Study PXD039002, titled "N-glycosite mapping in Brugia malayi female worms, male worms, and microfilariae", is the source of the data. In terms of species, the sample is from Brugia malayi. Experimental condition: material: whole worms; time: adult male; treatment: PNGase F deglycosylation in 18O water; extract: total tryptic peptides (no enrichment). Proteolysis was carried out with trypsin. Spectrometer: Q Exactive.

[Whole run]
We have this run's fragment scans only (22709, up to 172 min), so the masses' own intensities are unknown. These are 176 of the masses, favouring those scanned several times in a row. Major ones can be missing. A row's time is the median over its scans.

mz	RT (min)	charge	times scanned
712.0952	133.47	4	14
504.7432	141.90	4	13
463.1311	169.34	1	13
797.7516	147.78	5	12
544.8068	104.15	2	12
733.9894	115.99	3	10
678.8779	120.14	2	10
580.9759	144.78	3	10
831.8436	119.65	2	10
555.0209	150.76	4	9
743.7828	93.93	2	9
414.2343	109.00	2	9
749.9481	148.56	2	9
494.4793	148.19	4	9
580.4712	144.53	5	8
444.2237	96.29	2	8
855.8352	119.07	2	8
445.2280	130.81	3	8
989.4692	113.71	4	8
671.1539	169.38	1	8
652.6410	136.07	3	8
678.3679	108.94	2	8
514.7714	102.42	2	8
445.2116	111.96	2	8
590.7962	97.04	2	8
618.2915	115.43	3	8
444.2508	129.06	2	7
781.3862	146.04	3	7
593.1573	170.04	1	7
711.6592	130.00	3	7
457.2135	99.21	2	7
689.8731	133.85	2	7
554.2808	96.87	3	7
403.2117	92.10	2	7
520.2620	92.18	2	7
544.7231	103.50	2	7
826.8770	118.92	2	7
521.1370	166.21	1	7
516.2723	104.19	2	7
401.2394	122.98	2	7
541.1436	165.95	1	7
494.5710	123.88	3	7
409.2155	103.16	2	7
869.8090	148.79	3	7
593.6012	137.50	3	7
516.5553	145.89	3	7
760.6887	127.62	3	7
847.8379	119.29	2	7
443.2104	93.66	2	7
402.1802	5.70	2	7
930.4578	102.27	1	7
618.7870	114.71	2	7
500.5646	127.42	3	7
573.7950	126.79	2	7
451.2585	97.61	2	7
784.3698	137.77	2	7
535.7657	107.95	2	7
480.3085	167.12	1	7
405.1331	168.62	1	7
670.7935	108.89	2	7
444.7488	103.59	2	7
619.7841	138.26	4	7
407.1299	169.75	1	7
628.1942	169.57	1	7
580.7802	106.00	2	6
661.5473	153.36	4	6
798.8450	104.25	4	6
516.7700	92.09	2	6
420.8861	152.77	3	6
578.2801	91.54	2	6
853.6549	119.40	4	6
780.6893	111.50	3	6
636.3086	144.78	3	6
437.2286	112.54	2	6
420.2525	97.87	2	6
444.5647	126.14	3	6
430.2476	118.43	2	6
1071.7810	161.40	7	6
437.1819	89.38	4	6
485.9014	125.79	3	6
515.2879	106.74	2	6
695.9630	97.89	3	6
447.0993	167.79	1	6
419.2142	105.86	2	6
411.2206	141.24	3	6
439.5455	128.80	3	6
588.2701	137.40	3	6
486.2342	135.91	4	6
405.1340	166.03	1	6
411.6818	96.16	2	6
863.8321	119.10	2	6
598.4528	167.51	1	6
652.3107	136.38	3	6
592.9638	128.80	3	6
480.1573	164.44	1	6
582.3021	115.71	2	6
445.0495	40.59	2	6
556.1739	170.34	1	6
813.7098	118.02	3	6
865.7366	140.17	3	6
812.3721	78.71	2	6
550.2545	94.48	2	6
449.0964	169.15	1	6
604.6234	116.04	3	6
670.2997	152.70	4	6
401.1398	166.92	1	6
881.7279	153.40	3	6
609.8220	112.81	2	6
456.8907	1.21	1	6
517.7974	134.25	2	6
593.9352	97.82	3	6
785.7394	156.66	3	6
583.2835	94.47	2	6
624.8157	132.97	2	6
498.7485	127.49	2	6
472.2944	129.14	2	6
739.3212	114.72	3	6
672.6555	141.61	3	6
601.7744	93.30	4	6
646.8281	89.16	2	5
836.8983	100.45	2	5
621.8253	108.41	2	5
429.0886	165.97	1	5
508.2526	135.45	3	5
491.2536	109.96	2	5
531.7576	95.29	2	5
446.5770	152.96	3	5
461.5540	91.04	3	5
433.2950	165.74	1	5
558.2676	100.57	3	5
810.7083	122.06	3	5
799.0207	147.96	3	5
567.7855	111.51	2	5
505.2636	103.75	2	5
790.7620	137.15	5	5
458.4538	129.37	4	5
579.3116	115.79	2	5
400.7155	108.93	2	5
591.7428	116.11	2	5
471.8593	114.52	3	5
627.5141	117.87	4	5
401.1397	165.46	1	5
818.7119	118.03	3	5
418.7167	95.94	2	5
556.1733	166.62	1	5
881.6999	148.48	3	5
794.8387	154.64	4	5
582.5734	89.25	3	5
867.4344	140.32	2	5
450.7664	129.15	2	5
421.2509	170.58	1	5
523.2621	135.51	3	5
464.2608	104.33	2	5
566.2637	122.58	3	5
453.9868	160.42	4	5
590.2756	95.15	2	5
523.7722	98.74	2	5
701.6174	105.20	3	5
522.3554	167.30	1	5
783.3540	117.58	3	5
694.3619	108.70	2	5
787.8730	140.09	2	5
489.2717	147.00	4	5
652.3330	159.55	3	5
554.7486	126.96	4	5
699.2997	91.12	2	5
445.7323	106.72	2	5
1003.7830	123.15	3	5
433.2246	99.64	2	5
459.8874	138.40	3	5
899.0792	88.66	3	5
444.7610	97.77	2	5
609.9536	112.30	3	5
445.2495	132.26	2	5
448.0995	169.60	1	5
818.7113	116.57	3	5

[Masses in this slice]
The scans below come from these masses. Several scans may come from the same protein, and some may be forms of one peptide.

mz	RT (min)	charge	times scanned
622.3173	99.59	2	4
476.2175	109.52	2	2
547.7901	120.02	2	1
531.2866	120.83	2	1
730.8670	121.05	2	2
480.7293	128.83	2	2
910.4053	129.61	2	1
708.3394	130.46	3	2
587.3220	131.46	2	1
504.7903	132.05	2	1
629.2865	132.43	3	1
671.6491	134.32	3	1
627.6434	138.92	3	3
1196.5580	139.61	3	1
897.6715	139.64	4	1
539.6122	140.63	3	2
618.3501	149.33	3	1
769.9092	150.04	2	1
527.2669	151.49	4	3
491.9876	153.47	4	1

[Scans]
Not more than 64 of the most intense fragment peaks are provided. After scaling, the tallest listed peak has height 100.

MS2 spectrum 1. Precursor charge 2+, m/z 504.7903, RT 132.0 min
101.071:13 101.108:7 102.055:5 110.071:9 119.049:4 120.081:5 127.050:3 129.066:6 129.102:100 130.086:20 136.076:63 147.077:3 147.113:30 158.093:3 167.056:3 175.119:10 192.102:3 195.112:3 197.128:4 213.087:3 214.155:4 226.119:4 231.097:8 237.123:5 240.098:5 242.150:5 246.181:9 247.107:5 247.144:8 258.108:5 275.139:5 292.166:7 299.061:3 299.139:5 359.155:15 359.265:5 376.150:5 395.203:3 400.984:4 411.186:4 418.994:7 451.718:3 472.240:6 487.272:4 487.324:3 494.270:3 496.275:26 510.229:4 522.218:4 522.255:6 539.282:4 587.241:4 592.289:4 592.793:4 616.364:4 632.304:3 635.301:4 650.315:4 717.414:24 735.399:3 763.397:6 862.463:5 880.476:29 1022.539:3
Plausible peptides:
- KYTEQLVK | 99%
Peaks accounted for:
101.071 13 imm Q
101.108 7 a1
102.055 5 imm E
110.071 9 ?
119.049 4 ?
120.081 5 ?
127.050 3 ?
129.066 6 ?
129.102 100 y1-H2O
130.086 20 y1-NH3
136.076 63 imm Y
147.077 3 ?
147.113 30 y1
158.093 3 ?
167.056 3 ?
175.119 10 ?
192.102 3 ?
195.112 3 ?
197.128 4 ?
213.087 3 int(TE-H2O)
214.155 4 int(QL-CO)
226.119 4 ?
231.097 8 int(TE)
237.123 5 ?
240.098 5 int(EQ-H2O)
242.150 5 int(QL)
246.181 9 y2
247.107 5 ?
247.144 8 ?
258.108 5 int(EQ)
275.139 5 b2-NH3
292.166 7 b2
299.061 3 ?
299.139 5 ?
359.155 15 int(TEQ)
359.265 5 y3
376.150 5 ?
395.203 3 ?
400.984 4 ?
411.186 4 ?
418.994 7 ?
451.718 3 ?
472.240 6 int(TEQL)
487.272 4 ?
487.324 3 y4
494.270 3 ?
496.275 26 prec-NH3²⁺
510.229 4 ?
522.218 4 int(YTEQ)
522.255 6 b4
539.282 4 ?
587.241 4 ?
592.289 4 ?
592.793 4 ?
616.364 4 y5
632.304 3 b5-H2O
635.301 4 ?
650.315 4 b5
717.414 24 y6
735.399 3 a6
763.397 6 b6
862.463 5 b7
880.476 29 y7
1022.539 3 ?

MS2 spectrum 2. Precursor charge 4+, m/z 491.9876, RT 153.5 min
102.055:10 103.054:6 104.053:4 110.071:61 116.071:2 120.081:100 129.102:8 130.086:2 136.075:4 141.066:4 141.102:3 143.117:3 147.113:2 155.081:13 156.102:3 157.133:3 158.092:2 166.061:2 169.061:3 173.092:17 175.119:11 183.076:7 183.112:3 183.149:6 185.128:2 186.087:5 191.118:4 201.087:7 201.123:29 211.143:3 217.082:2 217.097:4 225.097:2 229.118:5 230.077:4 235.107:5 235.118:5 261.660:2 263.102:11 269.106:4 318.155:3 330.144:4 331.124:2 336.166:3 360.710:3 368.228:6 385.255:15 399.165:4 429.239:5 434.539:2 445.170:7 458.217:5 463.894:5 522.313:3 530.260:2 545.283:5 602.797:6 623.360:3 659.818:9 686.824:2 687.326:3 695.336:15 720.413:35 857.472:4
Plausible peptides:
- EAFDIANDTMHPTHPIR | 99%
Peaks accounted for:
102.055 10 a1
103.054 6 ?
104.053 4 imm M
110.071 61 imm H
116.071 2 ?
120.081 100 imm F
129.102 8 ?
130.086 2 ?
136.075 4 ?
141.066 4 ?
141.102 3 ?
143.117 3 ?
147.113 2 ?
155.081 13 ?
156.102 3 ?
157.133 3 int(IA-CO)
158.092 2 y1-NH3
166.061 2 ?
169.061 3 ?
173.092 17 a2
175.119 11 y1
183.076 7 b2-H2O
183.112 3 ?
183.149 6 int(PI-CO)
185.128 2 int(IA)
186.087 5 int(AN)
191.118 4 ?
201.087 7 b2
201.123 29 int(DI-CO)
211.143 3 int(PI)
217.082 2 int(DT)
217.097 4 ?
225.097 2 ?
229.118 5 int(DI)
230.077 4 int(ND)
235.107 5 int(FD-CO)
235.118 5 int(HP)
261.660 2 y4²⁺
263.102 11 int(FD)
269.106 4 int(MH)
318.155 3 int(HPT-H2O)
330.144 4 b3-H2O
331.124 2 int(NDT)
336.166 3 int(HPT)
360.710 3 y6²⁺
368.228 6 y3-NH3
385.255 15 y3
399.165 4 ?
429.239 5 y7²⁺
434.539 2 ?
445.170 7 b4-H2O
458.217 5 ?
463.894 5 y12³⁺
522.313 3 y4
530.260 2 ?
545.283 5 y9²⁺
602.797 6 y10²⁺
623.360 3 y5
659.818 9 y11²⁺
686.824 2 y12-NH3²⁺
687.326 3 y12-NH3²⁺ M+1
695.336 15 y12²⁺
720.413 35 y6
857.472 4 y7

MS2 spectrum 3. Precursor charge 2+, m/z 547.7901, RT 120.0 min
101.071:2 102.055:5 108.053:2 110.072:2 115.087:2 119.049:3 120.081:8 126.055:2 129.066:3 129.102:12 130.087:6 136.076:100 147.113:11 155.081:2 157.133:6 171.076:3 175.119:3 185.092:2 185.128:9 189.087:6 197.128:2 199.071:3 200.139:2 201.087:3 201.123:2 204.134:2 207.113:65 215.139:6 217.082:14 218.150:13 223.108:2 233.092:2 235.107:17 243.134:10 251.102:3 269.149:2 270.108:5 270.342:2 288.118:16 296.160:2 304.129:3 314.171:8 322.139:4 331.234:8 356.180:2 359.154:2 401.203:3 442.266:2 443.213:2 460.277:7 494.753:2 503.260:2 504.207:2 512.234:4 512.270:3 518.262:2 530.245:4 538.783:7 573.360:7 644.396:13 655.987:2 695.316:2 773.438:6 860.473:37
Plausible peptides:
- AYSEALEIAK | 99%
Peaks accounted for:
101.071 2 ?
102.055 5 imm E
108.053 2 ?
110.072 2 ?
115.087 2 ?
119.049 3 ?
120.081 8 ?
126.055 2 ?
129.066 3 ?
129.102 12 y1-H2O
130.087 6 y1-NH3
136.076 100 imm Y
147.113 11 y1
155.081 2 ?
157.133 6 int(AL-CO)
171.076 3 ?
175.119 3 ?
185.092 2 ?
185.128 9 int(AL)
189.087 6 int(SE-CO)
197.128 2 ?
199.071 3 int(SE-H2O)
200.139 2 y2-H2O
201.087 3 int(EA)
201.123 2 y2-NH3
204.134 2 ?
207.113 65 a2
215.139 6 int(LE-CO)
217.082 14 int(SE)
218.150 13 y2
223.108 2 int(YS-CO)
233.092 2 int(YS-H2O)
235.107 17 b2
243.134 10 int(LE)
251.102 3 int(YS)
269.149 2 ?
270.108 5 int(SEA-H2O)
270.342 2 ?
288.118 16 int(SEA)
296.160 2 int(EAL-H2O)
304.129 3 b3-H2O
314.171 8 int(EAL)
322.139 4 b3
331.234 8 y3
356.180 2 ?
359.154 2 ?
401.203 3 int(SEAL)
442.266 2 y4-H2O
443.213 2 int(EALE)
460.277 7 y4
494.753 2 ?
503.260 2 ?
504.207 2 b5-H2O
512.234 4 ?
512.270 3 y9²⁺
518.262 2 ?
530.245 4 ?
538.783 7 prec-H2O²⁺
573.360 7 y5
644.396 13 y6
655.987 2 ?
695.316 2 ?
773.438 6 y7
860.473 37 y8

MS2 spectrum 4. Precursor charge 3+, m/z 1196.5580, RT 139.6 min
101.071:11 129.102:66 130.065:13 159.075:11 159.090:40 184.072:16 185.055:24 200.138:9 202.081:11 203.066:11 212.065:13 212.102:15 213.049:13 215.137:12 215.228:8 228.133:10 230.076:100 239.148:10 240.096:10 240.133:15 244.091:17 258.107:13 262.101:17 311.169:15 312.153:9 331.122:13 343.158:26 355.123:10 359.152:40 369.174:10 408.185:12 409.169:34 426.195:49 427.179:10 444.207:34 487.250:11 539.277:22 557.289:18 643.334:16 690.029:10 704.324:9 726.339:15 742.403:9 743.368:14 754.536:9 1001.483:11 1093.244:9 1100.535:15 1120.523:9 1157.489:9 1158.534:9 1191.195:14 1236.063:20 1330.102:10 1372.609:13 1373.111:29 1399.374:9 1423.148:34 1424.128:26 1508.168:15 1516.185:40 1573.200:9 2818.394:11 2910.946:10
Plausible peptides:
- DNLTLWTSDAGVDDQEGNEQTVVVKEEQKPNE | 90%
Peaks accounted for:
101.071 11 imm Q
129.102 66 ?
130.065 13 ?
159.075 11 ?
159.090 40 imm W
184.072 16 ?
185.055 24 int(SD-H2O)
200.138 9 int(NL-CO)
202.081 11 a2
203.066 11 int(SD)
212.065 13 b2-H2O
212.102 15 int(PN)
213.049 13 b2-NH3
215.137 12 int(LT)
215.228 8 ?
228.133 10 int(NL)
230.076 100 b2
239.148 10 ?
240.096 10 int(QE-H2O)
240.133 15 ?
244.091 17 y2-H2O
258.107 13 int(QE)
262.101 17 y2
311.169 15 ?
312.153 9 ?
331.122 13 int(SDAG)
343.158 26 b3
355.123 10 ?
359.152 40 y3
369.174 10 ?
408.185 12 ?
409.169 34 ?
426.195 49 b4-H2O
427.179 10 b4-NH3
444.207 34 b4
487.250 11 y4
539.277 22 b5-H2O
557.289 18 b5
643.334 16 ?
690.029 10 ?
704.324 9 ?
726.339 15 b6-NH3
742.403 9 ?
743.368 14 b6
754.536 9 ?
1001.483 11 y8
1093.244 9 ?
1100.535 15 y9
1120.523 9 ?
1157.489 9 b11-NH3
1158.534 9 ?
1191.195 14 ?
1236.063 20 y22²⁺
1330.102 10 ?
1372.609 13 y25²⁺
1373.111 29 y25²⁺ M+1
1399.374 9 ?
1423.148 34 y26²⁺
1424.128 26 ?
1508.168 15 ?
1516.185 40 y27²⁺
1573.200 9 ?
2818.394 11 ?
2910.946 10 ?

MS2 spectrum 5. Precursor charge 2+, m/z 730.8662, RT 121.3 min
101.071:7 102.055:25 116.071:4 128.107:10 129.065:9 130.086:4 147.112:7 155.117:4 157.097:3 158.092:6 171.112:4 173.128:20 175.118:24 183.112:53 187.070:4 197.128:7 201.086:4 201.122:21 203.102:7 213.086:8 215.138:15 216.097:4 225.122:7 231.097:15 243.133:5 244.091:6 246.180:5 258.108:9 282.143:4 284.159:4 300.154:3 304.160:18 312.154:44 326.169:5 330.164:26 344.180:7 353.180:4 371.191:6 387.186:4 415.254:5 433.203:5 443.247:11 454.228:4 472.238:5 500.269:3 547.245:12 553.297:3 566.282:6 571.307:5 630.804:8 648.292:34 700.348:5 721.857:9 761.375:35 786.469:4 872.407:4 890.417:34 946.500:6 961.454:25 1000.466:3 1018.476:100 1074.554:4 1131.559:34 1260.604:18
Plausible peptides:
- VTELGAELTNEER | 99%
Peaks accounted for:
101.071 7 int(GA-CO)
102.055 25 imm E
116.071 4 ?
128.107 10 ?
129.065 9 int(GA)
130.086 4 ?
147.112 7 ?
155.117 4 ?
157.097 3 ?
158.092 6 y1-NH3
171.112 4 int(LG)
173.128 20 a2
175.118 24 y1
183.112 53 b2-H2O
187.070 4 ?
197.128 7 int(LT-H2O)
201.086 4 int(AE)
201.122 21 b2
203.102 7 int(TE-CO)
213.086 8 int(TE-H2O)
215.138 15 int(LT)
216.097 4 int(TN)
225.122 7 int(EL-H2O)
231.097 15 int(TE)
243.133 5 int(EL)
244.091 6 int(NE)
246.180 5 ?
258.108 9 int(GAE)
282.143 4 int(ELG-H2O)
284.159 4 ?
300.154 3 int(ELG)
304.160 18 y2
312.154 44 b3-H2O
326.169 5 int(TEL-H2O)
330.164 26 b3
344.180 7 int(TEL)
353.180 4 ?
371.191 6 int(ELGA)
387.186 4 ?
415.254 5 a4
433.203 5 y3
443.247 11 b4
454.228 4 ?
472.238 5 ?
500.269 3 b5
547.245 12 y4
553.297 3 b6-H2O
566.282 6 y10²⁺
571.307 5 b6
630.804 8 y11²⁺
648.292 34 y5
700.348 5 b7
721.857 9 prec-H2O²⁺
761.375 35 y6
786.469 4 ?
872.407 4 y7-H2O
890.417 34 y7
946.500 6 ?
961.454 25 y8
1000.466 3 y9-H2O
1018.476 100 y9
1074.554 4 ?
1131.559 34 y10
1260.604 18 y11

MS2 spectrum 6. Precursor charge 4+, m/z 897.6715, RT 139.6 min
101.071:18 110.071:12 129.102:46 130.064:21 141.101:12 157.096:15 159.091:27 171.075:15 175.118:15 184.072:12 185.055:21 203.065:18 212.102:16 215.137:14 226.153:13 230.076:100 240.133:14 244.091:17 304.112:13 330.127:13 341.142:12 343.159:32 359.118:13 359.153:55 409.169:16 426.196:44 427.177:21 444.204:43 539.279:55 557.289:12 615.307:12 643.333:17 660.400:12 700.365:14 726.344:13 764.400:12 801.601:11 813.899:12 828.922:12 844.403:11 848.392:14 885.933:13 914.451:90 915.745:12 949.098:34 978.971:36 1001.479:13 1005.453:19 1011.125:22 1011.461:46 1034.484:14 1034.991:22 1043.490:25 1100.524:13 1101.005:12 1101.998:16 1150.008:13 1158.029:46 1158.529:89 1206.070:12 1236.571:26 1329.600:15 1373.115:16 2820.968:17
Same neutral mass as scan 4, in a different charge state and at about the same time. Shared peaks include scan 4's b2, b3, b4, b5, y3 and y8.
Plausible peptides:
- DNLTLWTSDAGVDDQEGNEQTVVVKEEQKPNE | 99%
Peaks accounted for:
101.071 18 imm Q
110.071 12 ?
129.102 46 int(GV-CO)
130.064 21 ?
141.101 12 ?
157.096 15 int(GV)
159.091 27 imm W
171.075 15 ?
175.118 15 ?
184.072 12 ?
185.055 21 int(SD-H2O)
203.065 18 int(SD)
212.102 16 int(PN)
215.137 14 int(LT)
226.153 13 int(KP)
230.076 100 b2
240.133 14 ?
244.091 17 y2-H2O
304.112 13 int(TSD)
330.127 13 int(VDD)
341.142 12 y3-H2O
343.159 32 b3
359.118 13 int(DDQ)
359.153 55 y3
409.169 16 ?
426.196 44 b4-H2O
427.177 21 b4-NH3
444.204 43 b4
539.279 55 b5-H2O
557.289 12 b5
615.307 12 y5
643.333 17 ?
660.400 12 ?
700.365 14 y12²⁺
726.344 13 b6-NH3
764.400 12 y13²⁺
801.601 11 ?
813.899 12 ?
828.922 12 y14²⁺
844.403 11 ?
848.392 14 ?
885.933 13 y15²⁺
914.451 90 y16²⁺
915.745 12 ?
949.098 34 y26³⁺
978.971 36 y17²⁺
1001.479 13 y8
1005.453 19 ?
1011.125 22 y27³⁺
1011.461 46 y27³⁺ M+1
1034.484 14 y18-NH3²⁺
1034.991 22 y18-NH3²⁺ M+1
1043.490 25 ?
1100.524 13 y19²⁺
1101.005 12 ?
1101.998 16 ?
1150.008 13 ?
1158.029 46 y20²⁺
1158.529 89 y20²⁺ M+1
1206.070 12 ?
1236.571 26 ?
1329.600 15 ?
1373.115 16 ?
2820.968 17 ?

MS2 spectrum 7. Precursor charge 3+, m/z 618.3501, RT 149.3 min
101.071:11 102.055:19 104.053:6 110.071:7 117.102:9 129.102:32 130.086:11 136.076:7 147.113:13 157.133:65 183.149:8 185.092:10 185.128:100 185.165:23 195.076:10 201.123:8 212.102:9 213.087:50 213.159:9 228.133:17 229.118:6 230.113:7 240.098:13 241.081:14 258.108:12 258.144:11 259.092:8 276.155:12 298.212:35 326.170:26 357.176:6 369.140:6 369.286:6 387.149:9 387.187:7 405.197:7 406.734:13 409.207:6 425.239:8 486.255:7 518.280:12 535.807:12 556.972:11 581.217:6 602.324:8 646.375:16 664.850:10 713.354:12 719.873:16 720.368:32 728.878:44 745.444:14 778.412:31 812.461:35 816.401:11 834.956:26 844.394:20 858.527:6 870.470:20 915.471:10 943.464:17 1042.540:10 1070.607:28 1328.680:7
Plausible peptides:
- IALVQEEPDIVKLEEK | 99%
Peaks accounted for:
101.071 11 imm Q
102.055 19 imm E
104.053 6 ?
110.071 7 ?
117.102 9 ?
129.102 32 y1-H2O
130.086 11 y1-NH3
136.076 7 ?
147.113 13 y1
157.133 65 a2
183.149 8 ?
185.092 10 int(PD-CO)
185.128 100 b2
185.165 23 int(LV-CO)
195.076 10 ?
201.123 8 int(DI-CO)
212.102 9 ?
213.087 50 int(PD)
213.159 9 int(LV)
228.133 17 int(VQ)
229.118 6 int(DI)
230.113 7 int(QE-CO)
240.098 13 int(QE-H2O)
241.081 14 int(EE-H2O)
258.108 12 int(QE)
258.144 11 y2-H2O
259.092 8 int(EE)
276.155 12 y2
298.212 35 b3
326.170 26 int(PDI)
357.176 6 int(VQE)
369.140 6 int(QEE-H2O)
369.286 6 ?
387.149 9 int(QEE)
387.187 7 y3-H2O
405.197 7 y3
406.734 13 ?
409.207 6 ?
425.239 8 int(PDIV)
486.255 7 ?
518.280 12 y4
535.807 12 y9²⁺
556.972 11 y14³⁺
581.217 6 ?
602.324 8 ?
646.375 16 y5
664.850 10 y11²⁺
713.354 12 ?
719.873 16 y12-H2O²⁺
720.368 32 y12-NH3²⁺
728.878 44 y12²⁺
745.444 14 y6
778.412 31 y13²⁺
812.461 35 ?
816.401 11 ?
834.956 26 y14²⁺
844.394 20 ?
858.527 6 y7
870.470 20 y15²⁺
915.471 10 ?
943.464 17 ?
1042.540 10 ?
1070.607 28 y9
1328.680 7 y11

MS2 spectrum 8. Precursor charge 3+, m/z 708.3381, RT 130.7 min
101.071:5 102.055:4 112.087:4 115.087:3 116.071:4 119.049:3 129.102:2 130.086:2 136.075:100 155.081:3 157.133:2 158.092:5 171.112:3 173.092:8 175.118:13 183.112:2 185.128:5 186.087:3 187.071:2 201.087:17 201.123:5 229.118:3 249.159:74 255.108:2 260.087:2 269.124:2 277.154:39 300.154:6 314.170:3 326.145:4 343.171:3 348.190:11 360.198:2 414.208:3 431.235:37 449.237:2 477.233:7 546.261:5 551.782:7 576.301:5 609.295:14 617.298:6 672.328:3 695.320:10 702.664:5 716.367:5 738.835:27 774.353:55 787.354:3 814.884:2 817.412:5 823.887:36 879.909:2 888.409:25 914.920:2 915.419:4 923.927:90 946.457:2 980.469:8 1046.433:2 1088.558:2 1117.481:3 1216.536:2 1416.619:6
Plausible peptides:
- YLAEVASGDDRETVADAGQR | 99%
Peaks accounted for:
101.071 5 imm Q
102.055 4 imm E
112.087 4 imm R-NH3
115.087 3 ?
116.071 4 ?
119.049 3 ?
129.102 2 ?
130.086 2 ?
136.075 100 imm Y
155.081 3 ?
157.133 2 int(LA-CO)
158.092 5 y1-NH3
171.112 3 int(VA)
173.092 8 int(AE-CO)
175.118 13 y1
183.112 2 int(TV-H2O)
185.128 5 int(LA)
186.087 3 int(GQ)
187.071 2 int(AD)
201.087 17 int(AE)
201.123 5 int(TV)
229.118 3 int(EV)
249.159 74 a2
255.108 2 ?
260.087 2 int(SGD)
269.124 2 ?
277.154 39 b2
300.154 6 int(AEV)
314.170 3 int(LAE)
326.145 4 ?
343.171 3 y3-NH3
348.190 11 b3
360.198 2 y3
414.208 3 y4-NH3
431.235 37 y4
449.237 2 a4
477.233 7 b4
546.261 5 y5
551.782 7 y10²⁺
576.301 5 b5
609.295 14 y11²⁺
617.298 6 y6
672.328 3 ?
695.320 10 y13²⁺
702.664 5 prec-NH3³⁺
716.367 5 y7
738.835 27 y14²⁺
774.353 55 y15²⁺
787.354 3 ?
814.884 2 y16-H2O²⁺
817.412 5 y8
823.887 36 y16²⁺
879.909 2 ?
888.409 25 y17²⁺
914.920 2 y18-H2O²⁺
915.419 4 y18-NH3²⁺
923.927 90 y18²⁺
946.457 2 y9
980.469 8 y19²⁺
1046.433 2 ?
1088.558 2 ?
1117.481 3 ?
1216.536 2 ?
1416.619 6 ?

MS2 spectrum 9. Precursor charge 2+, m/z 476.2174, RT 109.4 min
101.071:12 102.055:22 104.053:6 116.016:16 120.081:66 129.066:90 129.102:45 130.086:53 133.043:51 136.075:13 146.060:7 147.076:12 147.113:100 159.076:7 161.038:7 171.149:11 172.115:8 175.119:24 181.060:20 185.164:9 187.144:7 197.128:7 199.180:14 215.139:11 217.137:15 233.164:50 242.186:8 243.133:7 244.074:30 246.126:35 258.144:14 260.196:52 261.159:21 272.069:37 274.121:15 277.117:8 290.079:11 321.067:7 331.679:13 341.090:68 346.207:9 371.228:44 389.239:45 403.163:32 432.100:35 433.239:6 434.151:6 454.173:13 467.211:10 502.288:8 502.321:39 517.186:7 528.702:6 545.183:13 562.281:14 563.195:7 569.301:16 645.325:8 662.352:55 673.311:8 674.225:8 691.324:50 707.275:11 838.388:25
Plausible peptides:
- EC(+57.02)C(+57.02)IEIK | 99%
Peaks accounted for:
101.071 12 ?
102.055 22 a1
104.053 6 ?
116.016 16 ?
120.081 66 ?
129.066 90 ?
129.102 45 y1-H2O
130.086 53 y1-NH3
133.043 51 imm C(cam)
136.075 13 ?
146.060 7 ?
147.076 12 ?
147.113 100 y1
159.076 7 ?
161.038 7 ?
171.149 11 ?
172.115 8 ?
175.119 24 ?
181.060 20 ?
185.164 9 ?
187.144 7 ?
197.128 7 ?
199.180 14 ?
215.139 11 ?
217.137 15 ?
233.164 50 ?
242.186 8 y2-H2O
243.133 7 ?
244.074 30 ?
246.126 35 ?
258.144 14 ?
260.196 52 y2
261.159 21 ?
272.069 37 b2-H2O
274.121 15 ?
277.117 8 ?
290.079 11 b2
321.067 7 ?
331.679 13 y5²⁺
341.090 68 ?
346.207 9 ?
371.228 44 y3-H2O
389.239 45 y3
403.163 32 int(C(+57.02)IE)
432.100 35 b3-H2O
433.239 6 ?
434.151 6 int(C(+57.02)C(+57.02)I)
454.173 13 ?
467.211 10 prec-H2O²⁺
502.288 8 ?
502.321 39 y4
517.186 7 ?
528.702 6 ?
545.183 13 b4-H2O
562.281 14 ?
563.195 7 b4
569.301 16 ?
645.325 8 y5-NH3
662.352 55 y5
673.311 8 ?
674.225 8 b5-H2O
691.324 50 ?
707.275 11 ?
838.388 25 ?

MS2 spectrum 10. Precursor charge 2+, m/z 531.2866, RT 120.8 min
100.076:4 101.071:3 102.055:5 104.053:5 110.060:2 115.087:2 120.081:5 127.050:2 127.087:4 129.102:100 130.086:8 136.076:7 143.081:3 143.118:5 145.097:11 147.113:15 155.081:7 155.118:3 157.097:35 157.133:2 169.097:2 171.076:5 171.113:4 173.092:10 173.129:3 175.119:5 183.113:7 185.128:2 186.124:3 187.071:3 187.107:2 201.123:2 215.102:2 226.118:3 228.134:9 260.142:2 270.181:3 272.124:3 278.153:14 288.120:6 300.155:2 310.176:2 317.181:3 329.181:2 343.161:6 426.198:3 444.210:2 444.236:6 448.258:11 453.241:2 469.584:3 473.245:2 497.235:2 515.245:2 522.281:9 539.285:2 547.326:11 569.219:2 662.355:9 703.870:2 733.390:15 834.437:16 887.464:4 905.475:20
Plausible peptides:
- GVATADVGIMK | 99%
Peaks accounted for:
100.076 4 ?
101.071 3 ?
102.055 5 ?
104.053 5 imm M
110.060 2 ?
115.087 2 ?
120.081 5 ?
127.050 2 ?
127.087 4 ?
129.102 100 a2
130.086 8 y1-NH3
136.076 7 ?
143.081 3 ?
143.118 5 int(VA-CO)
145.097 11 int(AT-CO)
147.113 15 y1
155.081 7 int(AT-H2O)
155.118 3 ?
157.097 35 b2
157.133 2 ?
169.097 2 ?
171.076 5 ?
171.113 4 int(VA)
173.092 10 int(AT)
173.129 3 ?
175.119 5 ?
183.113 7 ?
185.128 2 ?
186.124 3 ?
187.071 3 int(AD)
187.107 2 int(DV-CO)
201.123 2 ?
215.102 2 int(DV)
226.118 3 ?
228.134 9 b3
260.142 2 y2-H2O
270.181 3 int(VGI)
272.124 3 int(DVG)
278.153 14 y2
288.120 6 int(TAD)
300.155 2 ?
310.176 2 ?
317.181 3 ?
329.181 2 b4
343.161 6 int(ADVG)
426.198 3 ?
444.210 2 ?
444.236 6 y9-H2O²⁺
448.258 11 y4
453.241 2 y9²⁺
469.584 3 ?
473.245 2 ?
497.235 2 b6-H2O
515.245 2 b6
522.281 9 prec-H2O²⁺
539.285 2 ?
547.326 11 y5
569.219 2 ?
662.355 9 y6
703.870 2 ?
733.390 15 y7
834.437 16 y8
887.464 4 y9-H2O
905.475 20 y9

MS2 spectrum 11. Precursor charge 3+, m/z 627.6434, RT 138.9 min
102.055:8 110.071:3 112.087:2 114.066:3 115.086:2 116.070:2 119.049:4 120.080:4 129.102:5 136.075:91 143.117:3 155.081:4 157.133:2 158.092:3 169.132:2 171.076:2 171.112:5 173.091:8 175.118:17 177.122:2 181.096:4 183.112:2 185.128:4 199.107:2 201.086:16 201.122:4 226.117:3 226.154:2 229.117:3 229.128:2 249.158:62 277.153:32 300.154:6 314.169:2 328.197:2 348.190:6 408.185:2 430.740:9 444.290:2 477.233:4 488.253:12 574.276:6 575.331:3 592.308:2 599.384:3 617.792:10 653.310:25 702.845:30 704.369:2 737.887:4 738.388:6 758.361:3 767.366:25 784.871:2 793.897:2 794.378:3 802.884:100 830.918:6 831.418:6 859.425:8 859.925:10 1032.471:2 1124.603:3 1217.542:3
Plausible peptides:
- YLAEVASGDDREMVVAR | 99%
Peaks accounted for:
102.055 8 imm E
110.071 3 ?
112.087 2 imm R-NH3
114.066 3 ?
115.086 2 ?
116.070 2 ?
119.049 4 ?
120.080 4 ?
129.102 5 ?
136.075 91 imm Y
143.117 3 int(VA-CO)
155.081 4 ?
157.133 2 int(LA-CO)
158.092 3 y1-NH3
169.132 2 ?
171.076 2 ?
171.112 5 int(VA)
173.091 8 int(AE-CO)
175.118 17 y1
177.122 2 ?
181.096 4 ?
183.112 2 ?
185.128 4 int(LA)
199.107 2 ?
201.086 16 int(AE)
201.122 4 int(EV-CO)
226.117 3 ?
226.154 2 ?
229.117 3 int(EV)
229.128 2 y2-NH3
249.158 62 a2
277.153 32 b2
300.154 6 int(AEV)
314.169 2 int(LAE)
328.197 2 y3-NH3
348.190 6 b3
408.185 2 ?
430.740 9 y7²⁺
444.290 2 y4
477.233 4 b4
488.253 12 y8²⁺
574.276 6 y10²⁺
575.331 3 y5
592.308 2 ?
599.384 3 ?
617.792 10 y11²⁺
653.310 25 y12²⁺
702.845 30 y13²⁺
704.369 2 y6
737.887 4 ?
738.388 6 ?
758.361 3 y14-H2O²⁺
767.366 25 y14²⁺
784.871 2 ?
793.897 2 ?
794.378 3 y15-NH3²⁺
802.884 100 y15²⁺
830.918 6 ?
831.418 6 ?
859.425 8 y16²⁺
859.925 10 y16²⁺ M+1
1032.471 2 ?
1124.603 3 ?
1217.542 3 y11-NH3

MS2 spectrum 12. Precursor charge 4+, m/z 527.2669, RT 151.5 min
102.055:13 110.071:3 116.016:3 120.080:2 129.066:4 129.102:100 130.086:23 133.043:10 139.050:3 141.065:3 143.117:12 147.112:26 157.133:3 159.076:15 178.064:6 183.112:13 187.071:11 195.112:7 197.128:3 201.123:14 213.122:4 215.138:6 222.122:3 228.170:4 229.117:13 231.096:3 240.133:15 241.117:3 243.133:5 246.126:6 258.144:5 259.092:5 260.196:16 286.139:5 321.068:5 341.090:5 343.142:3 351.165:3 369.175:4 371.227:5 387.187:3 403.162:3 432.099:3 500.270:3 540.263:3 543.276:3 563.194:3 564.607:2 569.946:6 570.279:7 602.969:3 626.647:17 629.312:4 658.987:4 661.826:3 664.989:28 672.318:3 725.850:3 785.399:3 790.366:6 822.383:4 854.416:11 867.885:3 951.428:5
Plausible peptides:
- LDAVKEELEKEC(+57.02)C(+57.02)IEIK | 99%
Peaks accounted for:
102.055 13 imm E
110.071 3 ?
116.016 3 ?
120.080 2 ?
129.066 4 ?
129.102 100 y1-H2O
130.086 23 y1-NH3
133.043 10 imm C(cam)
139.050 3 ?
141.065 3 ?
143.117 12 ?
147.112 26 y1
157.133 3 ?
159.076 15 ?
178.064 6 ?
183.112 13 ?
187.071 11 ?
195.112 7 ?
197.128 3 ?
201.123 14 a2
213.122 4 ?
215.138 6 ?
222.122 3 ?
228.170 4 ?
229.117 13 b2
231.096 3 ?
240.133 15 ?
241.117 3 ?
243.133 5 ?
246.126 6 ?
258.144 5 ?
259.092 5 ?
260.196 16 y2
286.139 5 int(DAV)
321.068 5 ?
341.090 5 ?
343.142 3 ?
351.165 3 ?
369.175 4 int(KEE-H2O)
371.227 5 y3-H2O
387.187 3 int(KEE)
403.162 3 int(C(+57.02)IE)
432.099 3 ?
500.270 3 int(KEEL)
540.263 3 y8²⁺
543.276 3 ?
563.194 3 int(EC(+57.02)C(+57.02)I)
564.607 2 ?
569.946 6 y13³⁺
570.279 7 y13³⁺ M+1
602.969 3 y14³⁺
626.647 17 y15³⁺
629.312 4 ?
658.987 4 ?
661.826 3 ?
664.989 28 y16³⁺
672.318 3 ?
725.850 3 y11²⁺
785.399 3 b7
790.366 6 y12²⁺
822.383 4 y6
854.416 11 y13²⁺
867.885 3 ?
951.428 5 y7

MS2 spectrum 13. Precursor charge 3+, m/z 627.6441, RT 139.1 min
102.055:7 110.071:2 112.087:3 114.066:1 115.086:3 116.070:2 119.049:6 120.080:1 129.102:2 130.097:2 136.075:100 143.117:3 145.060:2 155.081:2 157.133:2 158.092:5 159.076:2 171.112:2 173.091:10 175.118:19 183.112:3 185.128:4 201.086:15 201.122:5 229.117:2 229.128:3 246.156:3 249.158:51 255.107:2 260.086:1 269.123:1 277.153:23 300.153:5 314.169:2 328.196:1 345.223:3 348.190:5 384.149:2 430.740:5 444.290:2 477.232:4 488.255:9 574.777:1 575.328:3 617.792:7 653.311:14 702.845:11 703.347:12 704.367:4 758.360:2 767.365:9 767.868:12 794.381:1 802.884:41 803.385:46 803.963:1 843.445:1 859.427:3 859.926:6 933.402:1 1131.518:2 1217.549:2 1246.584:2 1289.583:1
Same precursor as scan 11 and at about the same time. The peaks in common include scan 11's y7²⁺, y8²⁺, y11²⁺, y12²⁺, y13²⁺, y14²⁺, y15²⁺ and y16²⁺.
Plausible peptides:
- YLAEVASGDDREMVVAR | 99%
Peaks accounted for:
102.055 7 imm E
110.071 2 ?
112.087 3 imm R-NH3
114.066 1 ?
115.086 3 ?
116.070 2 ?
119.049 6 ?
120.080 1 ?
129.102 2 ?
130.097 2 ?
136.075 100 imm Y
143.117 3 int(VA-CO)
145.060 2 int(SG)
155.081 2 ?
157.133 2 int(LA-CO)
158.092 5 y1-NH3
159.076 2 int(AS)
171.112 2 int(VA)
173.091 10 int(AE-CO)
175.118 19 y1
183.112 3 ?
185.128 4 int(LA)
201.086 15 int(AE)
201.122 5 int(EV-CO)
229.117 2 int(EV)
229.128 3 y2-NH3
246.156 3 y2
249.158 51 a2
255.107 2 ?
260.086 1 int(SGD)
269.123 1 ?
277.153 23 b2
300.153 5 int(AEV)
314.169 2 int(LAE)
328.196 1 y3-NH3
345.223 3 y3
348.190 5 b3
384.149 2 ?
430.740 5 y7²⁺
444.290 2 y4
477.232 4 b4
488.255 9 y8²⁺
574.777 1 ?
575.328 3 y5
617.792 7 y11²⁺
653.311 14 y12²⁺
702.845 11 y13²⁺
703.347 12 y13²⁺ M+1
704.367 4 y6
758.360 2 y14-H2O²⁺
767.365 9 y14²⁺
767.868 12 y14²⁺ M+1
794.381 1 ?
802.884 41 y15²⁺
803.385 46 y15²⁺ M+1
803.963 1 ?
843.445 1 y7-NH3
859.427 3 y16²⁺
859.926 6 ?
933.402 1 ?
1131.518 2 ?
1217.549 2 y11-NH3
1246.584 2 ?
1289.583 1 ?

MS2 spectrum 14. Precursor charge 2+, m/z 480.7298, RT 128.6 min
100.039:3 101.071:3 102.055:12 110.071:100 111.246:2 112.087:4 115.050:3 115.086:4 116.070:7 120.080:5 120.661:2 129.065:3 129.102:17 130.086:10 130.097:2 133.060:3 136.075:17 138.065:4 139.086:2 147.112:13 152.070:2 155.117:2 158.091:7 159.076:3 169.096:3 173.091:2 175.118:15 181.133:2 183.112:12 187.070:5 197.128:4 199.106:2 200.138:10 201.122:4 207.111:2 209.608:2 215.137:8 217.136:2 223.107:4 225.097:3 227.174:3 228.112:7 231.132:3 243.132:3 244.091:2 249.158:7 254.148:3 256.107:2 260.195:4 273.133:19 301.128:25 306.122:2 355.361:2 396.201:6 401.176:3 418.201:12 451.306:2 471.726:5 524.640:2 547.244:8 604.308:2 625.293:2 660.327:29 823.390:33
Plausible peptides:
- HYLEGGER | 99%
Peaks accounted for:
100.039 3 ?
101.071 3 ?
102.055 12 imm E
110.071 100 imm H
111.246 2 ?
112.087 4 imm R-NH3
115.050 3 int(GG)
115.086 4 ?
116.070 7 ?
120.080 5 ?
120.661 2 ?
129.065 3 ?
129.102 17 ?
130.086 10 ?
130.097 2 ?
133.060 3 ?
136.075 17 imm Y
138.065 4 ?
139.086 2 ?
147.112 13 ?
152.070 2 ?
155.117 2 ?
158.091 7 y1-NH3
159.076 3 int(EG-CO)
169.096 3 ?
173.091 2 ?
175.118 15 y1
181.133 2 ?
183.112 12 ?
187.070 5 int(EG)
197.128 4 ?
199.106 2 ?
200.138 10 ?
201.122 4 ?
207.111 2 ?
209.608 2 ?
215.137 8 int(LE-CO)
217.136 2 ?
223.107 4 ?
225.097 3 ?
227.174 3 ?
228.112 7 ?
231.132 3 ?
243.132 3 int(LE)
244.091 2 int(EGG)
249.158 7 ?
254.148 3 ?
256.107 2 ?
260.195 4 ?
273.133 19 a2
301.128 25 b2
306.122 2 ?
355.361 2 ?
396.201 6 b3-H2O
401.176 3 y4-NH3
418.201 12 y4
451.306 2 ?
471.726 5 prec-H2O²⁺
524.640 2 ?
547.244 8 y5
604.308 2 ?
625.293 2 ?
660.327 29 y6
823.390 33 y7

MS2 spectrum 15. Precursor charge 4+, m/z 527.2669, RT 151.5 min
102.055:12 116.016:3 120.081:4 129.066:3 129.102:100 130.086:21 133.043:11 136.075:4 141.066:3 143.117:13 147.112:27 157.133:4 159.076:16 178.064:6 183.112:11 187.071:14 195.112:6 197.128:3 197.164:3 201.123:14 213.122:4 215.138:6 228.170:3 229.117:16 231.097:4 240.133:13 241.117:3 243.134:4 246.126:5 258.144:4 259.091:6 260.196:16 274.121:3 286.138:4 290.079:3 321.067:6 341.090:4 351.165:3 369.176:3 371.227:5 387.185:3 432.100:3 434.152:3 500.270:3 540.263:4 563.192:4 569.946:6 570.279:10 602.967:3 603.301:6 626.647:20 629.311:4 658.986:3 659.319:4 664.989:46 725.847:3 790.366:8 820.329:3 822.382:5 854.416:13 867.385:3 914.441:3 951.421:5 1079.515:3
The same precursor as scan 12 and at about the same time. Shared peaks include that scan's y8²⁺, y11²⁺, y12²⁺, y13²⁺, y13³⁺, y14³⁺, y15³⁺ and y16³⁺.
Plausible peptides:
- LDAVKEELEKEC(+57.02)C(+57.02)IEIK | 99%
Peaks accounted for:
102.055 12 imm E
116.016 3 ?
120.081 4 ?
129.066 3 ?
129.102 100 y1-H2O
130.086 21 y1-NH3
133.043 11 imm C(cam)
136.075 4 ?
141.066 3 ?
143.117 13 ?
147.112 27 y1
157.133 4 ?
159.076 16 ?
178.064 6 ?
183.112 11 ?
187.071 14 ?
195.112 6 ?
197.128 3 ?
197.164 3 ?
201.123 14 a2
213.122 4 ?
215.138 6 ?
228.170 3 ?
229.117 16 b2
231.097 4 ?
240.133 13 ?
241.117 3 ?
243.134 4 ?
246.126 5 ?
258.144 4 ?
259.091 6 ?
260.196 16 y2
274.121 3 ?
286.138 4 int(DAV)
290.079 3 ?
321.067 6 ?
341.090 4 ?
351.165 3 ?
369.176 3 int(KEE-H2O)
371.227 5 y3-H2O
387.185 3 int(KEE)
432.100 3 ?
434.152 3 int(C(+57.02)C(+57.02)I)
500.270 3 int(KEEL)
540.263 4 y8²⁺
563.192 4 int(EC(+57.02)C(+57.02)I)
569.946 6 y13³⁺
570.279 10 y13³⁺ M+1
602.967 3 y14³⁺
603.301 6 y14³⁺ M+1
626.647 20 y15³⁺
629.311 4 ?
658.986 3 ?
659.319 4 ?
664.989 46 y16³⁺
725.847 3 y11²⁺
790.366 8 y12²⁺
820.329 3 ?
822.382 5 y6
854.416 13 y13²⁺
867.385 3 ?
914.441 3 ?
951.421 5 y7
1079.515 3 y8

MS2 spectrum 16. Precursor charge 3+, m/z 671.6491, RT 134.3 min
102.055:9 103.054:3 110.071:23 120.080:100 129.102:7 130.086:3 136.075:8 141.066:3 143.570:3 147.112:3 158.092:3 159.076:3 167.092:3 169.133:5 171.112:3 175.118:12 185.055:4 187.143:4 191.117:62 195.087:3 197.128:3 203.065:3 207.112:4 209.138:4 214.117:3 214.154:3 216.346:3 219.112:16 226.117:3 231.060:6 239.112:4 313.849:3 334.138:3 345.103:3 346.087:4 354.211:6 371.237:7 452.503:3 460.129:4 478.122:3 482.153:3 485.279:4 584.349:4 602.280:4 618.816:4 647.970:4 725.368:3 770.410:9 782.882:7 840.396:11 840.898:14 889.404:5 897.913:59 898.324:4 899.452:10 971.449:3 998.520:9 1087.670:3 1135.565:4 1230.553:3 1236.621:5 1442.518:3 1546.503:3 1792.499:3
Plausible peptides:
- AFDDDNVTHVEGEVNPVR | 99%
Peaks accounted for:
102.055 9 imm E
103.054 3 ?
110.071 23 imm H
120.080 100 imm F
129.102 7 ?
130.086 3 ?
136.075 8 ?
141.066 3 ?
143.570 3 ?
147.112 3 ?
158.092 3 y1-NH3
159.076 3 ?
167.092 3 ?
169.133 5 int(PV-CO)
171.112 3 ?
175.118 12 y1
185.055 4 ?
187.143 4 ?
191.117 62 a2
195.087 3 ?
197.128 3 int(PV)
203.065 3 int(DD-CO)
207.112 4 ?
209.138 4 ?
214.117 3 int(NV)
214.154 3 ?
216.346 3 ?
219.112 16 b2
226.117 3 ?
231.060 6 int(DD)
239.112 4 int(TH)
313.849 3 ?
334.138 3 b3
345.103 3 int(DDN)
346.087 4 int(DDD)
354.211 6 y3-NH3
371.237 7 y3
452.503 3 ?
460.129 4 int(DDDN)
478.122 3 ?
482.153 3 ?
485.279 4 y4
584.349 4 y5
602.280 4 ?
618.816 4 y11²⁺
647.970 4 ?
725.368 3 y13²⁺
770.410 9 y7
782.882 7 y14²⁺
840.396 11 y15²⁺
840.898 14 y15²⁺ M+1
889.404 5 y16-NH3²⁺
897.913 59 y16²⁺
898.324 4 ?
899.452 10 y8
971.449 3 y17²⁺
998.520 9 y9
1087.670 3 ?
1135.565 4 y10
1230.553 3 ?
1236.621 5 y11
1442.518 3 ?
1546.503 3 ?
1792.499 3 ?

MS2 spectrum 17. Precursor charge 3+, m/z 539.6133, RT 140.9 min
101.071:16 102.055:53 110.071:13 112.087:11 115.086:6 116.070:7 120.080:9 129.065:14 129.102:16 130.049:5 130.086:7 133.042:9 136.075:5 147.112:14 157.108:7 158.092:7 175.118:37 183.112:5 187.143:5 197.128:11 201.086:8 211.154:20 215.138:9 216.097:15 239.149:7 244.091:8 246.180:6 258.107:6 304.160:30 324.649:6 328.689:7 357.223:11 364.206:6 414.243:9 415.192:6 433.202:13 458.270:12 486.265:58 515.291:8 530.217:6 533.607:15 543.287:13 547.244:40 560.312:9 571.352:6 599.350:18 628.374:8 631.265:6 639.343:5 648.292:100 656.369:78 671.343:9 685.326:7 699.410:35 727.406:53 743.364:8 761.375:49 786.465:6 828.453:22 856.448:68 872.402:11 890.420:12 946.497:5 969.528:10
Compared with scan 5, this peptide measures about 156.10 Da heavier. The peaks in common include scan 5's y1, y2, y3, y4, y5, y6 and y7. Shifted by that mass: scan 5's b2 to 357.223 (b3 here), b3 to 486.265 (b4 here), b4 to 599.350 (b5 here), b5 to 656.369 (b6 here), b6 to 727.406 (b7 here).
Plausible peptides:
- RVTELGAELTNEER | 99%
Peaks accounted for:
101.071 16 int(GA-CO)
102.055 53 imm E
110.071 13 ?
112.087 11 imm R-NH3
115.086 6 ?
116.070 7 ?
120.080 9 b2-NH3²⁺
129.065 14 int(GA)
129.102 16 ?
130.049 5 ?
130.086 7 ?
133.042 9 ?
136.075 5 ?
147.112 14 ?
157.108 7 y1-H2O
158.092 7 y1-NH3
175.118 37 y1
183.112 5 ?
187.143 5 int(LT-CO)
197.128 11 int(LT-H2O)
201.086 8 int(AE)
211.154 20 ?
215.138 9 int(LT)
216.097 15 int(TN)
239.149 7 b2-NH3
244.091 8 int(NE)
246.180 6 ?
258.107 6 int(GAE)
304.160 30 y2
324.649 6 y5²⁺
328.689 7 b6²⁺
357.223 11 b3
364.206 6 b7²⁺
414.243 9 ?
415.192 6 y3-H2O
433.202 13 y3
458.270 12 a4
486.265 58 b4
515.291 8 ?
530.217 6 y4-NH3
533.607 15 prec-H2O³⁺
543.287 13 ?
547.244 40 y4
560.312 9 ?
571.352 6 a5
599.350 18 b5
628.374 8 a6
631.265 6 y5-NH3
639.343 5 b6-NH3
648.292 100 y5
656.369 78 b6
671.343 9 ?
685.326 7 ?
699.410 35 a7
727.406 53 b7
743.364 8 y6-H2O
761.375 49 y6
786.465 6 ?
828.453 22 a8
856.448 68 b8
872.402 11 y7-H2O
890.420 12 y7
946.497 5 ?
969.528 10 b9

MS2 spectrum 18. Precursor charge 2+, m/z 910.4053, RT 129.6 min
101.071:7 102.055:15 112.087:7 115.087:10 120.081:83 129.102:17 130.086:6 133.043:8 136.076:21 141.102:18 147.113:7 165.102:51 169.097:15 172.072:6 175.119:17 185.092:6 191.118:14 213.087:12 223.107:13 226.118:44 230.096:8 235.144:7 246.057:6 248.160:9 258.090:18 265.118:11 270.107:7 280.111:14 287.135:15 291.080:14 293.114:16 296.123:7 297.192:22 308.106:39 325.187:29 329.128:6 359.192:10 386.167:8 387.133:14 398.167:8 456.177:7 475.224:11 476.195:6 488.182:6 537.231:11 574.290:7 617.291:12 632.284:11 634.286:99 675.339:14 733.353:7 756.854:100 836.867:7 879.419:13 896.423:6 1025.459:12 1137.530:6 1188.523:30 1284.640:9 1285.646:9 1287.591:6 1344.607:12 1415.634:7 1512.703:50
Plausible peptides:
- FC(+57.02)PAGVYEYVPC(+57.02)ETK | 99%
Peaks accounted for:
101.071 7 ?
102.055 15 imm E
112.087 7 ?
115.087 10 ?
120.081 83 imm F
129.102 17 y1-H2O
130.086 6 y1-NH3
133.043 8 imm C(cam)
136.076 21 imm Y
141.102 18 int(PA-CO)
147.113 7 y1
165.102 51 ?
169.097 15 int(PA)
172.072 6 ?
175.119 17 ?
185.092 6 ?
191.118 14 ?
213.087 12 ?
223.107 13 ?
226.118 44 int(PAG)
230.096 8 int(C(+57.02)P-CO)
235.144 7 ?
246.057 6 ?
248.160 9 y2
258.090 18 int(C(+57.02)P)
265.118 11 int(YE-CO)
270.107 7 ?
280.111 14 a2
287.135 15 ?
291.080 14 ?
293.114 16 int(YE)
296.123 7 ?
297.192 22 ?
308.106 39 b2
325.187 29 int(PAGV)
329.128 6 int(C(+57.02)PA)
359.192 10 y3-H2O
386.167 8 ?
387.133 14 int(PC(+57.02)E)
398.167 8 ?
456.177 7 int(YEY)
475.224 11 ?
476.195 6 b4
488.182 6 int(PC(+57.02)ET)
537.231 11 y4
574.290 7 ?
617.291 12 int(PAGVYE)
632.284 11 b6
634.286 99 y5
675.339 14 ?
733.353 7 y6
756.854 100 y13²⁺
836.867 7 y14²⁺
879.419 13 ?
896.423 6 y7
1025.459 12 y8
1137.530 6 ?
1188.523 30 y9
1284.640 9 ?
1285.646 9 ?
1287.591 6 y10
1344.607 12 y11
1415.634 7 ?
1512.703 50 y13

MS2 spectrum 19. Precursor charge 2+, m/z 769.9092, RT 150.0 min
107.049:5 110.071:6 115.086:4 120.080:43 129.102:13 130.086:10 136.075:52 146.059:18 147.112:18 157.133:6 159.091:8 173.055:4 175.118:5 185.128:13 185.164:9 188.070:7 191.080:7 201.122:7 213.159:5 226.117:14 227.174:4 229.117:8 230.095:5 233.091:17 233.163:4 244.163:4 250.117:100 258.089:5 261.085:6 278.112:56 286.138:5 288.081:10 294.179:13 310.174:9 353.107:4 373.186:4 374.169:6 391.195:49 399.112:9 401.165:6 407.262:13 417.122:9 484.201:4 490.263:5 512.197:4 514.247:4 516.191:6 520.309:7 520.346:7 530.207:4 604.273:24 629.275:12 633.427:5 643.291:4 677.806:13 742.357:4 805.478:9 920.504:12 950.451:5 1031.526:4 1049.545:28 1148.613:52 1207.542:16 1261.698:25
Plausible peptides:
- NYIVEDGDIILFK | 99%
Peaks accounted for:
107.049 5 ?
110.071 6 ?
115.086 4 ?
120.080 43 imm F
129.102 13 y1-H2O
130.086 10 y1-NH3
136.075 52 imm Y
146.059 18 ?
147.112 18 y1
157.133 6 ?
159.091 8 ?
173.055 4 int(DG)
175.118 5 ?
185.128 13 ?
185.164 9 int(IV-CO)
188.070 7 ?
191.080 7 ?
201.122 7 int(VE-CO)
213.159 5 int(IV)
226.117 14 ?
227.174 4 int(II)
229.117 8 int(VE)
230.095 5 ?
233.091 17 ?
233.163 4 ?
244.163 4 ?
250.117 100 a2
258.089 5 ?
261.085 6 b2-NH3
278.112 56 b2
286.138 5 int(GDI)
288.081 10 int(DGD)
294.179 13 y2
310.174 9 ?
353.107 4 ?
373.186 4 b3-H2O
374.169 6 b3-NH3
391.195 49 b3
399.112 9 ?
401.165 6 int(VEDG)
407.262 13 y3
417.122 9 int(EDGD)
484.201 4 ?
490.263 5 b4
512.197 4 ?
514.247 4 ?
516.191 6 ?
520.309 7 ?
520.346 7 y4
530.207 4 ?
604.273 24 ?
629.275 12 ?
633.427 5 y5
643.291 4 ?
677.806 13 ?
742.357 4 ?
805.478 9 y7
920.504 12 y8
950.451 5 ?
1031.526 4 y9-H2O
1049.545 28 y9
1148.613 52 y10
1207.542 16 ?
1261.698 25 y11

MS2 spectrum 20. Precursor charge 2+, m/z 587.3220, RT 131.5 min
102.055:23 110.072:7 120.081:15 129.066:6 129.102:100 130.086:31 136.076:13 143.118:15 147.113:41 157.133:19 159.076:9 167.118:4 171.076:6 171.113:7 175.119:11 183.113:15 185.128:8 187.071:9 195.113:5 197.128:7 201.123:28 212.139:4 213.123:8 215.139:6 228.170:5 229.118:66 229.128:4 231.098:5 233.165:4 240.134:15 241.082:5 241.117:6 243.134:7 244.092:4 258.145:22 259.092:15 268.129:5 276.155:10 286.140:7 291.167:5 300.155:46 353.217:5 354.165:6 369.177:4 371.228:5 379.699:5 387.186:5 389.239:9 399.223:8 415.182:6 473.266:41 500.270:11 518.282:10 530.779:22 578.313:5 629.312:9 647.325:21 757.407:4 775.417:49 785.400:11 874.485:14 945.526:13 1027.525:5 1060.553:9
Against scan 12, this peptide measures about 932.41 Da lighter. The peaks in common include that scan's b2, b7 and y1.
Plausible peptides:
- LDAVKEELEK | 99%
Peaks accounted for:
102.055 23 imm E
110.072 7 ?
120.081 15 ?
129.066 6 ?
129.102 100 y1-H2O
130.086 31 y1-NH3
136.076 13 ?
143.118 15 int(AV-CO)
147.113 41 y1
157.133 19 ?
159.076 9 int(DA-CO)
167.118 4 ?
171.076 6 ?
171.113 7 int(AV)
175.119 11 ?
183.113 15 ?
185.128 8 ?
187.071 9 int(DA)
195.113 5 ?
197.128 7 ?
201.123 28 a2
212.139 4 ?
213.123 8 ?
215.139 6 int(EL-CO)
228.170 5 int(VK)
229.118 66 b2
229.128 4 ?
231.098 5 int(EE-CO)
233.165 4 ?
240.134 15 ?
241.082 5 int(EE-H2O)
241.117 6 ?
243.134 7 int(EL)
244.092 4 ?
258.145 22 y2-H2O
259.092 15 int(EE)
268.129 5 ?
276.155 10 y2
286.140 7 int(DAV)
291.167 5 ?
300.155 46 b3
353.217 5 ?
354.165 6 ?
369.177 4 int(KEE-H2O)
371.228 5 y3-H2O
379.699 5 y6-NH3²⁺
387.186 5 int(KEE)
389.239 9 y3
399.223 8 b4
415.182 6 ?
473.266 41 y8²⁺
500.270 11 y4-H2O
518.282 10 y4
530.779 22 y9²⁺
578.313 5 prec-H2O²⁺
629.312 9 y5-H2O
647.325 21 y5
757.407 4 y6-H2O
775.417 49 y6
785.400 11 b7
874.485 14 y7
945.526 13 y8
1027.525 5 b9
1060.553 9 y9

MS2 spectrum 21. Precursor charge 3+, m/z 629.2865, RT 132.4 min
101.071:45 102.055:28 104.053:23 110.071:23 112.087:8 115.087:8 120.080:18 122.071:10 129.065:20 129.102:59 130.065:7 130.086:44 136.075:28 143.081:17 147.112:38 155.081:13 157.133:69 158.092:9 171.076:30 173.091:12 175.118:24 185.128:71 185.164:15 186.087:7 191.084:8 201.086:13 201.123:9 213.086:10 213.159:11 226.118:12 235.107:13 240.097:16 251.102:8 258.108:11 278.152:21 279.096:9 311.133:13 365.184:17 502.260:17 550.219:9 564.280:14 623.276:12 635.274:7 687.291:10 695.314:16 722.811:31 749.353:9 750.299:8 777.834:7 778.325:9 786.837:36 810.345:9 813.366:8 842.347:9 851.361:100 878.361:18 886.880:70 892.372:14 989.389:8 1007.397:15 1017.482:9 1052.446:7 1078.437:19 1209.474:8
Plausible peptides:
- LAEQAERYDDMAQSMK | 99%
Peaks accounted for:
101.071 45 imm Q
102.055 28 imm E
104.053 23 imm M
110.071 23 ?
112.087 8 imm R-NH3
115.087 8 ?
120.080 18 ?
122.071 10 ?
129.065 20 ?
129.102 59 y1-H2O
130.065 7 ?
130.086 44 y1-NH3
136.075 28 imm Y
143.081 17 ?
147.112 38 y1
155.081 13 ?
157.133 69 a2
158.092 9 ?
171.076 30 ?
173.091 12 int(AE-CO)
175.118 24 ?
185.128 71 b2
185.164 15 ?
186.087 7 ?
191.084 8 ?
201.086 13 int(AE)
201.123 9 ?
213.086 10 ?
213.159 11 ?
226.118 12 ?
235.107 13 ?
240.097 16 int(EQ-H2O)
251.102 8 int(YD-CO)
258.108 11 int(EQ)
278.152 21 y2
279.096 9 int(YD)
311.133 13 ?
365.184 17 y3
502.260 17 ?
550.219 9 int(RYDD)
564.280 14 y5
623.276 12 prec-H2O³⁺
635.274 7 ?
687.291 10 y11²⁺
695.314 16 y6
722.811 31 y12²⁺
749.353 9 ?
750.299 8 ?
777.834 7 y13-H2O²⁺
778.325 9 y13-NH3²⁺
786.837 36 y13²⁺
810.345 9 y7
813.366 8 ?
842.347 9 ?
851.361 100 y14²⁺
878.361 18 y15-NH3²⁺
886.880 70 y15²⁺
892.372 14 ?
989.389 8 ?
1007.397 15 ?
1017.482 9 ?
1052.446 7 ?
1078.437 19 ?
1209.474 8 ?

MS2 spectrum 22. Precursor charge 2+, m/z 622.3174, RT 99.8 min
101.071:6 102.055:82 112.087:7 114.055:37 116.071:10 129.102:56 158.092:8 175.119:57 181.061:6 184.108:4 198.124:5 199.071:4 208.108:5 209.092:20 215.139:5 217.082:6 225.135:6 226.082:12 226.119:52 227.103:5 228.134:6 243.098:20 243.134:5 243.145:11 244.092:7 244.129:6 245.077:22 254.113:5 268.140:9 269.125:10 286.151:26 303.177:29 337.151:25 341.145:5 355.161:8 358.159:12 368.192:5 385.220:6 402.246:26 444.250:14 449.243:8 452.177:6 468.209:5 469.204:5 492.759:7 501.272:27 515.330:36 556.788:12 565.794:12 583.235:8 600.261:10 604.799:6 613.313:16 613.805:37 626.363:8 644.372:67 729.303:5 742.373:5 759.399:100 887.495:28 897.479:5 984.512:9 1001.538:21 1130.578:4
Plausible peptides:
- (+42.01)-AENKDELVQR | 99%
Peaks accounted for:
101.071 6 imm Q
102.055 82 imm E
112.087 7 imm R-NH3
114.055 37 b1
116.071 10 ?
129.102 56 ?
158.092 8 y1-NH3
175.119 57 y1
181.061 6 ?
184.108 4 ?
198.124 5 ?
199.071 4 ?
208.108 5 ?
209.092 20 ?
215.139 5 int(EL-CO)
217.082 6 int(DE-CO)
225.135 6 ?
226.082 12 int(EN-H2O)
226.119 52 ?
227.103 5 ?
228.134 6 int(VQ)
243.098 20 b2
243.134 5 int(EL)
243.145 11 int(NK)
244.092 7 int(EN)
244.129 6 int(KD)
245.077 22 int(DE)
254.113 5 ?
268.140 9 ?
269.125 10 ?
286.151 26 y2-NH3
303.177 29 y2
337.151 25 ?
341.145 5 ?
355.161 8 ?
358.159 12 int(DEL)
368.192 5 ?
385.220 6 y3-NH3
402.246 26 y3
444.250 14 y7²⁺
449.243 8 ?
452.177 6 ?
468.209 5 b4-NH3
469.204 5 ?
492.759 7 y8-NH3²⁺
501.272 27 y8²⁺
515.330 36 y4
556.788 12 y9-H2O²⁺
565.794 12 y9²⁺
583.235 8 b5-NH3
600.261 10 b5
604.799 6 ?
613.313 16 prec-H2O²⁺
613.805 37 prec-NH3²⁺
626.363 8 y5-H2O
644.372 67 y5
729.303 5 b6
742.373 5 y6-NH3
759.399 100 y6
887.495 28 y7
897.479 5 ?
984.512 9 y8-NH3
1001.538 21 y8
1130.578 4 y9

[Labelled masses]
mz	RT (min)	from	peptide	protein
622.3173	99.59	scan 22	(+42.01)-AENKDELVQR	14-3-3-like protein 2, putative (A0A1P6C0L3)
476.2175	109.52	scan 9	EC(+57.02)C(+57.02)IEIK	Bm2004 (A0A0H5SPE4)
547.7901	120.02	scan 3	AYSEALEIAK	14-3-3-like protein 2, putative (A0A1P6C0L3)
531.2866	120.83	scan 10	GVATADVGIMK	Bma-let-721.1
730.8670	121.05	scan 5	VTELGAELTNEER	14-3-3-like protein 2, putative (A0A1P6C0L3)
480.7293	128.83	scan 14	HYLEGGER	Bma-let-721.1
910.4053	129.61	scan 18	FC(+57.02)PAGVYEYVPC(+57.02)ETK	Bma-let-721.1
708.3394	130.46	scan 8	YLAEVASGDDRETVADAGQR	a variant or close relative of 14-3-3-like protein 2, putative (A0A1P6C0L3)
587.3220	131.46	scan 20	LDAVKEELEK	Bm2004 (A0A0H5SPE4)
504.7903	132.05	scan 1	KYTEQLVK	Bm2529 (A0A0J9Y8S4)
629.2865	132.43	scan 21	LAEQAERYDDMAQSMK	14-3-3-like protein 2, putative (A0A1P6C0L3)
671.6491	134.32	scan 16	AFDDDNVTHVEGEVNPVR	Bma-tag-210
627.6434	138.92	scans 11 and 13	YLAEVASGDDREMVVAR	14-3-3-like protein 2, putative (A0A1P6C0L3)
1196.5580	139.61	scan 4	DNLTLWTSDAGVDDQEGNEQTVVVKEEQKPNE	14-3-3-like protein 2, putative (A0A1P6C0L3)
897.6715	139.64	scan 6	DNLTLWTSDAGVDDQEGNEQTVVVKEEQKPNE	14-3-3-like protein 2, putative (A0A1P6C0L3)
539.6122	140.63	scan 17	RVTELGAELTNEER	14-3-3-like protein 2, putative (A0A1P6C0L3)
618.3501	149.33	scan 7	IALVQEEPDIVKLEEK	Bm2529 (A0A0J9Y8S4)
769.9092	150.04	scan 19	NYIVEDGDIILFK	Bma-tag-210
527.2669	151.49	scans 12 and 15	LDAVKEELEKEC(+57.02)C(+57.02)IEIK	Bm2004 (A0A0H5SPE4)
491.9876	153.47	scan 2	EAFDIANDTMHPTHPIR	14-3-3-like protein 2, putative (A0A1P6C0L3)

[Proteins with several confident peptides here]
- Scans 1 and 7: 2 peptides of Bm2529 (Bm2529, A0A0J9Y8S4). These scans cover residues 94-101 and 104-119 of its 165 residues.
- Scans 2, 3, 4, 5, 6, 8, 11, 13, 17, 21 and 22: 9 peptides of 14-3-3-like protein 2, putative (Bm4259, A0A1P6C0L3) or of its close relatives.
- Scans 9, 12, 15 and 20: 3 peptides of Bm2004 (Bm2004, A0A0H5SPE4). These scans cover residues 84-100 of its 317 residues.
- Scans 10, 14 and 18: 3 peptides of Electron transfer flavoprotein-ubiquinone oxidoreductase (Bma-let-721.1, A0A5S6PAY8). These scans cover residues 195-205, 334-341 and 538-552 of its 596 residues.
- Scans 16 and 19: 2 peptides of Obg-like ATPase 1 (Bma-tag-210, A0A0I9N856). These scans cover residues 126-143 and 373-385 of its 397 residues.